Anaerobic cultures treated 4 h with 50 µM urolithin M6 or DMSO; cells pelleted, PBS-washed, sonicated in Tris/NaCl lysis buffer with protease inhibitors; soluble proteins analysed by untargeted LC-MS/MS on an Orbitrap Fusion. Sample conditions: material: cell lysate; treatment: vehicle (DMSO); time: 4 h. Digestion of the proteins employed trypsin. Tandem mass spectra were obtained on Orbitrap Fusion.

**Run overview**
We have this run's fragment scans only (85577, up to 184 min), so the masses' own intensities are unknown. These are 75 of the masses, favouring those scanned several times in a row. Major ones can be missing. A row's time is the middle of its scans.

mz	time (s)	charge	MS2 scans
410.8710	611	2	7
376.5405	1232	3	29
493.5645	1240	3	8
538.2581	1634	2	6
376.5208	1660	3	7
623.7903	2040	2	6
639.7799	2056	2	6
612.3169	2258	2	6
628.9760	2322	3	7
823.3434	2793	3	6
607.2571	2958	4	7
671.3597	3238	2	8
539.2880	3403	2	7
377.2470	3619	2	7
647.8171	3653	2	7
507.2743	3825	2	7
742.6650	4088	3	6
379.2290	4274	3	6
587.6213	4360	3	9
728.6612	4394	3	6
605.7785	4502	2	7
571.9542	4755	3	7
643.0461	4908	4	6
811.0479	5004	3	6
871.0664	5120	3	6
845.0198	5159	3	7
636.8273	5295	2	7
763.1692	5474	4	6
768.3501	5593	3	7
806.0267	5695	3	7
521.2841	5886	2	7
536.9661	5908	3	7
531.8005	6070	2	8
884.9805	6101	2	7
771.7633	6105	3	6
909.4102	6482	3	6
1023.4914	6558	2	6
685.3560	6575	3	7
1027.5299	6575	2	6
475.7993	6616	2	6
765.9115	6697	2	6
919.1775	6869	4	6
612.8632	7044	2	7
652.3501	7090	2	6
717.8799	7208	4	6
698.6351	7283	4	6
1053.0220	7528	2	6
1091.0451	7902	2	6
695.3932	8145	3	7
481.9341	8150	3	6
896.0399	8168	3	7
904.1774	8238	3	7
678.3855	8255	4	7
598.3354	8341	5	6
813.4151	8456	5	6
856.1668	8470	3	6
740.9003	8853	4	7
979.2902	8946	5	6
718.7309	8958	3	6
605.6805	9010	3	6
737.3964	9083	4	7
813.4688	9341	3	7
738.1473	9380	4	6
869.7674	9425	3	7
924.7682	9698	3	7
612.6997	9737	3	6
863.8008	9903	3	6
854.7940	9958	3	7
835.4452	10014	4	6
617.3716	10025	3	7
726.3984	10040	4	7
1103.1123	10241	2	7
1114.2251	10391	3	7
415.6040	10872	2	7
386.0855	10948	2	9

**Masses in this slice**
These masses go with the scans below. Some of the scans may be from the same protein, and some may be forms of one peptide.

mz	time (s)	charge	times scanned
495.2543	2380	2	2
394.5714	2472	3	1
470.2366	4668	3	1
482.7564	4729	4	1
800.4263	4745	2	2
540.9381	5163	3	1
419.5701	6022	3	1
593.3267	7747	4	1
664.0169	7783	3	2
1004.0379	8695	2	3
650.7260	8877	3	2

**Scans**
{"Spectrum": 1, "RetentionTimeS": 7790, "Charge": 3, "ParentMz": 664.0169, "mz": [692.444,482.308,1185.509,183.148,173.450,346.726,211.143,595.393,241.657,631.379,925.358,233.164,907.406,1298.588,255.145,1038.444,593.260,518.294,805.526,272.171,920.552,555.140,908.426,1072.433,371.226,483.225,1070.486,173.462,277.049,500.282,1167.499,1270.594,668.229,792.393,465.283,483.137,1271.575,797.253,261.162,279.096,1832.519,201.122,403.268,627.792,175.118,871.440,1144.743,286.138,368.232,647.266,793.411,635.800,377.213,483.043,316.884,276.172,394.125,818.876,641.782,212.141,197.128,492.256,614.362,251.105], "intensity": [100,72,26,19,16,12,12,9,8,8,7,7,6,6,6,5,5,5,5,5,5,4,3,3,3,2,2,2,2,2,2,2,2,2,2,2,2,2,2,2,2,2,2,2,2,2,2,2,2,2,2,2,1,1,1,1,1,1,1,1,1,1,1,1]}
Possible identities:
1) LFKEIC[+58.0055]DYDLPLPLPR (confidence 90%)
From: Aspartate--tRNA(Asp/Asn) ligase (aspS, C0CUG9, [Clostridium] asparagiforme)
Identified fragments: 175.118 y1 +R, 272.171 y2 +P, 482.308 y4 +PL, 241.657 y4++, 595.393 y5 +L, 692.444 y6 +P, 346.726 y6++, 805.526 y7 +L, 403.268 y7++, 920.552 y8 +D, 261.162 b2 +LF, 518.294 b4 +KE, 631.379 b5 +I, 792.393 b6 +C[+58.0055], 1070.486 b8 +DY, 1185.509 b9 +D, 593.260 b9++, 1298.588 b10 +L, 255.145 y2-NH3, 368.232 y3-NH3, 465.283 y4-NH3, 500.282 b4-H2O, 1167.499 b9-H2O, 233.164 a2, 1270.594 a10, 183.148 int(LP-CO), 211.143 int(LP), 276.172 int(FK), 277.049 int(C[+58.0055]D), 279.096 int(DY), 371.226 int(KEI), 394.125 int(DYD), 555.140 int(C[+58.0055]DYD)

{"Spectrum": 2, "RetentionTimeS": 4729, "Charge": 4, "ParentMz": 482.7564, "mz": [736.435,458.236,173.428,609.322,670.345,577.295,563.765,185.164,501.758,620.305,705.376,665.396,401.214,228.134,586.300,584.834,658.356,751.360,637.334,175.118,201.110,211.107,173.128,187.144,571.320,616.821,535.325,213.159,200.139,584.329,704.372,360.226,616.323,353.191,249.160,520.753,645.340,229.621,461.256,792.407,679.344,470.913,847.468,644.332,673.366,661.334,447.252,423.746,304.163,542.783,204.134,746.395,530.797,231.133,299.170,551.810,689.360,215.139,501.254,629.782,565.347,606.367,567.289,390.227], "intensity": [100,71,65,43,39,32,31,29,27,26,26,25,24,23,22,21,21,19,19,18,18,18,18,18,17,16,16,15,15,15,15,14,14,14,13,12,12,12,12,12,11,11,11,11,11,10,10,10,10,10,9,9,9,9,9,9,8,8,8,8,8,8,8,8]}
Possible identities:
1) VLLTHGHYYSVSLGPER (confidence 99%)
From: Phosphoesterase (CLOSTASPAR_01385, C0CWL9, [Clostridium] asparagiforme)
Identified fragments: 175.118 y1 +R, 304.163 y2 +E, 401.214 y3 +P, 201.110 y3++, 458.236 y4 +G, 229.621 y4++, 571.320 y5 +L, 658.356 y6 +S, 751.360 y13++, 213.159 b2 +VL, 461.256 b8++, 542.783 b9++ +Y, 586.300 b10++ +S, 679.344 b12++ +VS, 577.295 b10-H2O++, 670.345 b12-H2O++, 185.164 a2

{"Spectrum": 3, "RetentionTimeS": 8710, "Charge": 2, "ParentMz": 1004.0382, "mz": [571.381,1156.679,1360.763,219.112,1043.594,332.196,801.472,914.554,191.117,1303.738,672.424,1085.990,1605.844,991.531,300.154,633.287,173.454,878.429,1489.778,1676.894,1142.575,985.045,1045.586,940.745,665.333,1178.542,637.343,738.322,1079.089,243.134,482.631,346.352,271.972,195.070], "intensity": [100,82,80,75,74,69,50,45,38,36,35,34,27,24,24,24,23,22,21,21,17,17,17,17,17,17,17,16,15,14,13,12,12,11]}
Possible identities:
1) AFLADEGFLEIETPTLIK (confidence 99%)
From: Aspartate--tRNA(Asp/Asn) ligase (aspS, C0CUG9, [Clostridium] asparagiforme)
Identified fragments: 571.381 y5, 672.424 y6 +T, 801.472 y7 +E, 914.554 y8 +I, 1043.594 y9 +E, 1156.679 y10 +L, 1303.738 y11 +F, 1360.763 y12 +G, 219.112 b2 +AF, 332.196 b3 +L, 191.117 a2, 243.134 int(LE), 300.154 int(LAD)

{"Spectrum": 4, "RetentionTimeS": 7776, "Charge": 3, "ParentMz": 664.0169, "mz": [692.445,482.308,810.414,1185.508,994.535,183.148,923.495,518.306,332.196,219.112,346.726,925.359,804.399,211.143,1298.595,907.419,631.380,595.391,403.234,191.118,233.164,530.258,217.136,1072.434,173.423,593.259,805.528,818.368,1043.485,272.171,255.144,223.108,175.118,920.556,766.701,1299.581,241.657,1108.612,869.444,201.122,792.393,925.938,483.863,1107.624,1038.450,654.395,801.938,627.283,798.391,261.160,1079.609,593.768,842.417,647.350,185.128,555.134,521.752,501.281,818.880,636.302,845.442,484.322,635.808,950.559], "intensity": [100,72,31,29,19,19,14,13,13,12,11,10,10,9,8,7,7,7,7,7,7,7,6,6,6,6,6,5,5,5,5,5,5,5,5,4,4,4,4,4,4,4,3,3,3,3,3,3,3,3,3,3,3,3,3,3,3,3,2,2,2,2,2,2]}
The same precursor as scan 1 and at about the same time. Shared peaks include scan 1's y2, y4, y4++, y5, y6, y6++, y7 and y8.
Possible identities:
1) LFKEIC[+58.0055]DYDLPLPLPR (confidence 90%)
From: Aspartate--tRNA(Asp/Asn) ligase (aspS, C0CUG9, [Clostridium] asparagiforme)
Identified fragments: 175.118 y1 +R, 272.171 y2 +P, 482.308 y4 +PL, 241.657 y4++, 595.391 y5 +L, 692.445 y6 +P, 346.726 y6++, 805.528 y7 +L, 920.556 y8 +D, 261.160 b2 +LF, 631.380 b5 +KEI, 792.393 b6 +C[+58.0055], 907.419 b7 +D, 1185.508 b9 +YD, 593.259 b9++, 1298.595 b10 +L, 255.144 y2-NH3, 233.164 a2, 183.148 int(LP-CO), 211.143 int(LP), 555.134 int(C[+58.0055]DYD)

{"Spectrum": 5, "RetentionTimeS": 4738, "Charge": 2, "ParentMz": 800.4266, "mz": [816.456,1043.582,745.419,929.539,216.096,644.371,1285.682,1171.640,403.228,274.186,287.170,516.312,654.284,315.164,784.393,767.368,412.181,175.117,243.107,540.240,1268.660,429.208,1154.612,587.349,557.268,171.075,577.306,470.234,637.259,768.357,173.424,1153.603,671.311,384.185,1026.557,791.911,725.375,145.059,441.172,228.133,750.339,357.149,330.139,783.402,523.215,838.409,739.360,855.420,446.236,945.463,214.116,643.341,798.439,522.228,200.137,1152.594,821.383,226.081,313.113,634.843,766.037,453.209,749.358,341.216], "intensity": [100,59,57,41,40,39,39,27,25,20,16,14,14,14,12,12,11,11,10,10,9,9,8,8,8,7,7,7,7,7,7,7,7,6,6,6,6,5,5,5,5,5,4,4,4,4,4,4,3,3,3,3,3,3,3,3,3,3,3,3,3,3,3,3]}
Possible identities:
1) SGAVNQNLATGAIEVR (confidence 99%)
From: Aspartate--tRNA(Asp/Asn) ligase (aspS, C0CUG9, [Clostridium] asparagiforme)
Identified fragments: 175.117 y1 +R, 274.186 y2 +V, 403.228 y3 +E, 516.312 y4 +I, 587.349 y5 +A, 644.371 y6 +G, 745.419 y7 +T, 816.456 y8 +A, 929.539 y9 +L, 1043.582 y10 +N, 1171.640 y11 +Q, 1285.682 y12 +N, 643.341 y12++, 145.059 b2 +SG, 216.096 b3 +A, 315.164 b4 +V, 429.208 b5 +N, 557.268 b6 +Q, 671.311 b7 +N, 784.393 b8 +L, 855.420 b9 +A, 798.439 y8-H2O, 1026.557 y10-NH3, 1154.612 y11-NH3, 1268.660 y12-NH3, 412.181 b5-NH3, 540.240 b6-NH3, 654.284 b7-NH3, 767.368 b8-NH3, 838.409 b9-NH3, 287.170 a4, 791.911 parent-NH3++, 200.137 int(NL-CO), 214.116 int(VN), 228.133 int(NL), 243.107 int(NQ), 357.149 int(NQN), 470.234 int(NQNL)

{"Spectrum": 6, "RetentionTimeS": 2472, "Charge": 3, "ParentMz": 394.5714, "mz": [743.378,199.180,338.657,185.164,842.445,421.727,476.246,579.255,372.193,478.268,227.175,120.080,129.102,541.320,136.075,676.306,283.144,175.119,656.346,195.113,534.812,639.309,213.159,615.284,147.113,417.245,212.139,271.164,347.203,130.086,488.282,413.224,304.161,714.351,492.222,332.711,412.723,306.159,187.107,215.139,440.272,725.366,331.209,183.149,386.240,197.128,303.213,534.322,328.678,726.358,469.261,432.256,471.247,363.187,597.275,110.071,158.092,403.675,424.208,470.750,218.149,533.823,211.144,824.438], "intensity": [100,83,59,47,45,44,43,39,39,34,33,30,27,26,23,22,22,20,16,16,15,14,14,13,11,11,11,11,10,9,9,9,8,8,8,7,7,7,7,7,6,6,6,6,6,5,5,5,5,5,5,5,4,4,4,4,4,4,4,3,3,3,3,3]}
Possible identities:
1) ILIVSDTHRK (confidence 99%)
From: Phosphoesterase (CLOSTASPAR_01385, C0CWL9, [Clostridium] asparagiforme)
Identified fragments: 147.113 y1 +K, 303.213 y2 +R, 440.272 y3 +H, 541.320 y4 +T, 271.164 y4++, 656.346 y5 +D, 328.678 y5++, 743.378 y6 +S, 372.193 y6++, 842.445 y7 +V, 421.727 y7++, 478.268 y8++ +I, 534.812 y9++ +L, 227.175 b2 +IL, 129.102 y1-H2O, 130.086 y1-NH3, 725.366 y6-H2O, 726.358 y6-NH3, 363.187 y6-H2O++, 824.438 y7-H2O, 412.723 y7-H2O++, 469.261 y8-H2O++, 199.180 a2, 185.164 int(IV-CO), 187.107 int(VS), 213.159 int(IV), 110.071 immonium H

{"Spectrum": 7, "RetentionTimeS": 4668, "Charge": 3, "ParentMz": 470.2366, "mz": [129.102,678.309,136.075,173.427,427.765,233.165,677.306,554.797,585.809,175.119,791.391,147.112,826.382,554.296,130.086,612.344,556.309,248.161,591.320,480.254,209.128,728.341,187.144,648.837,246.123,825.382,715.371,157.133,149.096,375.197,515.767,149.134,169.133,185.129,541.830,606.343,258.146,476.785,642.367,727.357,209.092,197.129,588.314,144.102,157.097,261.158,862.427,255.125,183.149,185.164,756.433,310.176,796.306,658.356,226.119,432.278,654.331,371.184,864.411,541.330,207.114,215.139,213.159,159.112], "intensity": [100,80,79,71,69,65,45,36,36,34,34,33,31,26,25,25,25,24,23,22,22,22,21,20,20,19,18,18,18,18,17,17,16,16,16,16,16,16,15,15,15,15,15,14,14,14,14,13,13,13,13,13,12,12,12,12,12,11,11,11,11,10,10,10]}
Possible identities: no confident match

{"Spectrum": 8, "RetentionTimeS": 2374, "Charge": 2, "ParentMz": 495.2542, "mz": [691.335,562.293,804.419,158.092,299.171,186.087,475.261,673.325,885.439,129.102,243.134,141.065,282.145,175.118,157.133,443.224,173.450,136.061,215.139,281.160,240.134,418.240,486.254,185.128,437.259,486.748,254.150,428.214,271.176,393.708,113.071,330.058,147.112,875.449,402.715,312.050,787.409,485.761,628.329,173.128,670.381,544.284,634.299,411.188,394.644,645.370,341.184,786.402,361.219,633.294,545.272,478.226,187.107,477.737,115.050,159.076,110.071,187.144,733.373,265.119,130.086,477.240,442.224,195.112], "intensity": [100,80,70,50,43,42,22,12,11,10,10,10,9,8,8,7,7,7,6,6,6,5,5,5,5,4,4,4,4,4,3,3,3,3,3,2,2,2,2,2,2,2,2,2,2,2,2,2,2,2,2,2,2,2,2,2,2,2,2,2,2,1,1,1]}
Possible identities:
1) NALESGGSVR (confidence 99%)
From: Aspartate--tRNA(Asp/Asn) ligase (aspS, C0CUG9, [Clostridium] asparagiforme)
Identified fragments: 175.118 y1 +R, 361.219 y3 +SV, 418.240 y4 +G, 475.261 y5 +G, 562.293 y6 +S, 691.335 y7 +E, 804.419 y8 +L, 402.715 y8++, 875.449 y9 +A, 186.087 b2 +NA, 299.171 b3 +L, 428.214 b4 +E, 544.284 y6-H2O, 545.272 y6-NH3, 673.325 y7-H2O, 786.402 y8-H2O, 393.708 y8-H2O++, 281.160 b3-H2O, 282.145 b3-NH3, 411.188 b4-NH3, 158.092 a2, 271.176 a3, 115.050 int(GG), 157.133 int(AL-CO), 185.128 int(AL), 187.107 int(SV), 215.139 int(LE-CO), 243.134 int(LE)

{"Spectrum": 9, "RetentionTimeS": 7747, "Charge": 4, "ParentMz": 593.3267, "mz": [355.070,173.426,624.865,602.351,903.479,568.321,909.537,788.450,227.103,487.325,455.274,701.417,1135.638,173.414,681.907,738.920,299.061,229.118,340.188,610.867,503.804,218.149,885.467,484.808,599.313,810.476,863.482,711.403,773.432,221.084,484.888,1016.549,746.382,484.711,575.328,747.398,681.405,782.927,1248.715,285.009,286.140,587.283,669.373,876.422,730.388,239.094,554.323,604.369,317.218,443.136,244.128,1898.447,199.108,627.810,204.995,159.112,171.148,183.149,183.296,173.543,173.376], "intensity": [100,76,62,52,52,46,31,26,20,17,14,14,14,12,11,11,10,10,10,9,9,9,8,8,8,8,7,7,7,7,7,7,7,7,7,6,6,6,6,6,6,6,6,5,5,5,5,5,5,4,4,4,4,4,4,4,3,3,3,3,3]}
Possible identities: no reliable match

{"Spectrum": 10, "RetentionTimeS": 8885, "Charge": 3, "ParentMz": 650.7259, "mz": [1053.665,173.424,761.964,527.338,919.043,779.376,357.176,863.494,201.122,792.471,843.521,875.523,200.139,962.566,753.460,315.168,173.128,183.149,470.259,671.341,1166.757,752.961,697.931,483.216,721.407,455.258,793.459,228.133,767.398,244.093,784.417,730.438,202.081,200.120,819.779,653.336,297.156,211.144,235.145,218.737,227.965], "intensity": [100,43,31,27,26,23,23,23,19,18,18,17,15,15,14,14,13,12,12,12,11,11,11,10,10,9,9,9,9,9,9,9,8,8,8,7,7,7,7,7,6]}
Possible identities: no reliable match

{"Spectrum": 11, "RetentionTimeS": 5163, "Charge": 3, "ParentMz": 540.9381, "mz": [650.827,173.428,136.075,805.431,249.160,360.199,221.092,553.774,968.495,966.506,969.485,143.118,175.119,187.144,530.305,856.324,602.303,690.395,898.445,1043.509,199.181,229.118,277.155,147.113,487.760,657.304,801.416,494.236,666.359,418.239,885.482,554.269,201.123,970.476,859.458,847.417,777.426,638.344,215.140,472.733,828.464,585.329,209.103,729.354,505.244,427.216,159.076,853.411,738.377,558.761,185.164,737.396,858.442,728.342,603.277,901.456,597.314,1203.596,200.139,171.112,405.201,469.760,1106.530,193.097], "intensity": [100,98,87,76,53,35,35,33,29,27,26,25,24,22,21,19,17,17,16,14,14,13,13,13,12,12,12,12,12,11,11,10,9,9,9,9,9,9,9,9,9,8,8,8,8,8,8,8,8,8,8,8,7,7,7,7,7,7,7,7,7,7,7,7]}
Possible identities:
1) YGVPPHAGLAYGFDR with an M+1 precursor (confidence 99%)
From: Aspartate--tRNA(Asp/Asn) ligase (aspS, C0CUG9, [Clostridium] asparagiforme)
Identified fragments: 175.119 y1 +R, 494.236 y4 +GFD, 657.304 y5 +Y, 728.342 y6 +A, 898.445 y8 +GL, 969.485 y9 +A, 1106.530 y10 +H, 553.774 y10++, 1203.596 y11 +P, 602.303 y11++, 650.827 y12++ +P, 221.092 b2 +YG, 193.097 a2, 136.075 immonium Y

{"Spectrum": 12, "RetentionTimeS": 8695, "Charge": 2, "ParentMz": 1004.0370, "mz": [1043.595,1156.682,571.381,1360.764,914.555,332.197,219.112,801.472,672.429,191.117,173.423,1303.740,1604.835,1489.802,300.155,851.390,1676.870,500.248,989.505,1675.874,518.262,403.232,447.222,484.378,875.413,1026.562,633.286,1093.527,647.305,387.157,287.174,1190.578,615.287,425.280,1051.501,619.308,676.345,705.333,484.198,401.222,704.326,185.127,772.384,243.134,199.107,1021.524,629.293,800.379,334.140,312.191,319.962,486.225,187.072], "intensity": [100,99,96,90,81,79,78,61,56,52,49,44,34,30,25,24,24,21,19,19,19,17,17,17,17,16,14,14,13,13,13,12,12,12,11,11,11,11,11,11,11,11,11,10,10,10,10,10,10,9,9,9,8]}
Same precursor as scan 3 and at about the same time. Recurring here: scan 3's y5, y6, y7, y8, y9, y10, y11 and y12.
Possible identities:
1) AFLADEGFLEIETPTLIK (confidence 99%)
From: Aspartate--tRNA(Asp/Asn) ligase (aspS, C0CUG9, [Clostridium] asparagiforme)
Identified fragments: 571.381 y5, 672.429 y6 +T, 801.472 y7 +E, 914.555 y8 +I, 1043.595 y9 +E, 1156.682 y10 +L, 1303.740 y11 +F, 1360.764 y12 +G, 1489.802 y13 +E, 1604.835 y14 +D, 1675.874 y15 +A, 219.112 b2 +AF, 332.197 b3 +L, 403.232 b4 +A, 518.262 b5 +D, 647.305 b6 +E, 704.326 b7 +G, 851.390 b8 +F, 1093.527 b10 +LE, 1026.562 y9-NH3, 500.248 b5-H2O, 629.293 b6-H2O, 191.117 a2, 619.308 a6, 185.127 int(LA), 187.072 int(AD), 199.107 int(TP), 243.134 int(LE), 300.155 int(LAD), 312.191 int(PTL), 334.140 int(EGF), 447.222 int(FLAD), 1676.870 y15 M+1

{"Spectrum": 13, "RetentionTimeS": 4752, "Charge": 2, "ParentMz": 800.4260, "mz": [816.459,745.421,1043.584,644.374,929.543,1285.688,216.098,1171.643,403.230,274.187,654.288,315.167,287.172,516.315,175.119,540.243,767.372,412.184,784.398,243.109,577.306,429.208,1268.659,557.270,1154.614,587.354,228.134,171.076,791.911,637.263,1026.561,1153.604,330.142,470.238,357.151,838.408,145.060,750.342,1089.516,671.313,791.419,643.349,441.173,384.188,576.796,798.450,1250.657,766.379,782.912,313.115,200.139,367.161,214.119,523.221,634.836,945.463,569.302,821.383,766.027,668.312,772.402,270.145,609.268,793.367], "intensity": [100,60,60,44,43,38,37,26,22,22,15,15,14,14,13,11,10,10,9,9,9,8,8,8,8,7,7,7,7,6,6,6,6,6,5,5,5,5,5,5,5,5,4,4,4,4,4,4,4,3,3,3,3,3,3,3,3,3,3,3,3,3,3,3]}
Same precursor as scan 5 and at about the same time. Recurring here: scan 5's y6, y7, y8, y9, y10, y11, y12 and y12++.
Possible identities:
1) SGAVNQNLATGAIEVR (confidence 99%)
From: Aspartate--tRNA(Asp/Asn) ligase (aspS, C0CUG9, [Clostridium] asparagiforme)
Identified fragments: 175.119 y1 +R, 274.187 y2 +V, 403.230 y3 +E, 516.315 y4 +I, 587.354 y5 +A, 644.374 y6 +G, 745.421 y7 +T, 816.459 y8 +A, 929.543 y9 +L, 1043.584 y10 +N, 1171.643 y11 +Q, 1285.688 y12 +N, 643.349 y12++, 145.060 b2 +SG, 216.098 b3 +A, 315.167 b4 +V, 429.208 b5 +N, 557.270 b6 +Q, 671.313 b7 +N, 784.398 b8 +L, 798.450 y8-H2O, 1026.561 y10-NH3, 1154.614 y11-NH3, 1268.659 y12-NH3, 634.836 y12-NH3++, 412.184 b5-NH3, 540.243 b6-NH3, 654.288 b7-NH3, 766.379 b8-H2O, 767.372 b8-NH3, 838.408 b9-NH3, 287.172 a4, 791.419 parent-H2O++, 791.911 parent-NH3++, 200.139 int(NL-CO), 214.119 int(VN), 228.134 int(NL), 243.109 int(NQ), 357.151 int(NQN), 470.238 int(NQNL)

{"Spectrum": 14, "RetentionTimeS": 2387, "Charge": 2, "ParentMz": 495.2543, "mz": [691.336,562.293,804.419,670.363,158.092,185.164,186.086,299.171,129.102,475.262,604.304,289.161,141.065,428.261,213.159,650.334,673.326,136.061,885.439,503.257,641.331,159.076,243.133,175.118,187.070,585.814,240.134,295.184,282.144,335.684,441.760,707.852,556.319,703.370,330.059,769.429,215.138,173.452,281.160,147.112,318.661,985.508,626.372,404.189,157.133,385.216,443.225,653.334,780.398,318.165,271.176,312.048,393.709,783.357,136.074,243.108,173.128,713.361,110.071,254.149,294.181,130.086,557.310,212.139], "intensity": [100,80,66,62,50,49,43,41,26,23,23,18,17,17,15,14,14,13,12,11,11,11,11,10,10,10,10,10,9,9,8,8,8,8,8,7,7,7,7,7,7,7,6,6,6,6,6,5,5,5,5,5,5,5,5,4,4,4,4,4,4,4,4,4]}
The same precursor as scan 8 and at about the same time. The peaks in common include that scan's b2, b3, y1, y5, y6, y7 and y8.
Possible identities:
1) NALESGGSVR (confidence 99%)
From: Aspartate--tRNA(Asp/Asn) ligase (aspS, C0CUG9, [Clostridium] asparagiforme)
Identified fragments: 175.118 y1 +R, 475.262 y5, 562.293 y6 +S, 691.336 y7 +E, 804.419 y8 +L, 186.086 b2 +NA, 299.171 b3 +L, 673.326 y7-H2O, 393.709 y8-H2O++, 281.160 b3-H2O, 282.144 b3-NH3, 158.092 a2, 271.176 a3, 215.138 int(LE-CO), 243.133 int(LE)
Likely interfering peptide: ADEGKGPQVTVDNR (3+, m/z 495.91): 187.070 b2, 289.161 y2, 404.189 y3, 503.257 y4, 604.304 y5, 703.370 y6, 783.357 b8, 985.508 y9

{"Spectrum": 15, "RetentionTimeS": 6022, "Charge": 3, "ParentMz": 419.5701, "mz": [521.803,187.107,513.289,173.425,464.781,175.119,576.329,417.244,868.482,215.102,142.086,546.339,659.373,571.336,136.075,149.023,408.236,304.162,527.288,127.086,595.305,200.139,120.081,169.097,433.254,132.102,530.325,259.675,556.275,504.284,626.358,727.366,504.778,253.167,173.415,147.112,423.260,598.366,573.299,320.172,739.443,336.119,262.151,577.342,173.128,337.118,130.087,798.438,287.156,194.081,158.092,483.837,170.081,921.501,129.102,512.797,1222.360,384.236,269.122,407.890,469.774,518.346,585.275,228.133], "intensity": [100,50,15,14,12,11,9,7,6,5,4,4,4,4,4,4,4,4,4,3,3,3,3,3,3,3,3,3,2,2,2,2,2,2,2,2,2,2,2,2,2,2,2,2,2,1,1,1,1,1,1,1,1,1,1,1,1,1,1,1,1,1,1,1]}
Possible identities:
1) DVNLREILER (confidence 99%)
From: Phosphoesterase (CLOSTASPAR_01385, C0CWL9, [Clostridium] asparagiforme)
Identified fragments: 175.119 y1 +R, 304.162 y2 +E, 417.244 y3 +L, 530.325 y4 +I, 659.373 y5 +E, 408.236 y6++ +R, 464.781 y7++ +L, 521.803 y8++ +N, 571.336 y9++ +V, 215.102 b2 +DV, 727.366 b6, 158.092 y1-NH3, 798.438 y6-NH3, 512.797 y8-H2O++, 513.289 y8-NH3++, 187.107 a2, 200.139 int(NL-CO), 228.133 int(NL), 384.236 int(NLR)

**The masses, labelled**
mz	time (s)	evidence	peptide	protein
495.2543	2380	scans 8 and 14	NALESGGSVR	aspS
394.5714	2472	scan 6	ILIVSDTHRK	Phosphoesterase (C0CWL9)
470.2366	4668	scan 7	unknown	-
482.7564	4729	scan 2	VLLTHGHYYSVSLGPER	Phosphoesterase (C0CWL9)
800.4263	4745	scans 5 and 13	SGAVNQNLATGAIEVR	aspS
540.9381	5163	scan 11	YGVPPHAGLAYGFDR with an M+1 precursor	aspS
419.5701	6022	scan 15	DVNLREILER	Phosphoesterase (C0CWL9)
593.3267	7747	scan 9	unknown	-
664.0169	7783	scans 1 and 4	LFKEIC[+58.0055]DYDLPLPLPR	aspS
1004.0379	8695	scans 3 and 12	AFLADEGFLEIETPTLIK	aspS
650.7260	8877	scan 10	unknown	-

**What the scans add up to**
- Scans 1, 3, 4, 5, 8, 11, 12, 13 and 14: 5 peptides of Aspartate--tRNA(Asp/Asn) ligase (aspS, C0CUG9, [Clostridium] asparagiforme). These scans cover residues 89-104, 161-178, 266-281, 321-330 and 531-545 of its 597 residues.
- Scans 2, 6 and 15: 3 peptides of Phosphoesterase (CLOSTASPAR_01385, C0CWL9, [Clostridium] asparagiforme). These scans cover residues 3-22 and 78-94 of its 168 residues.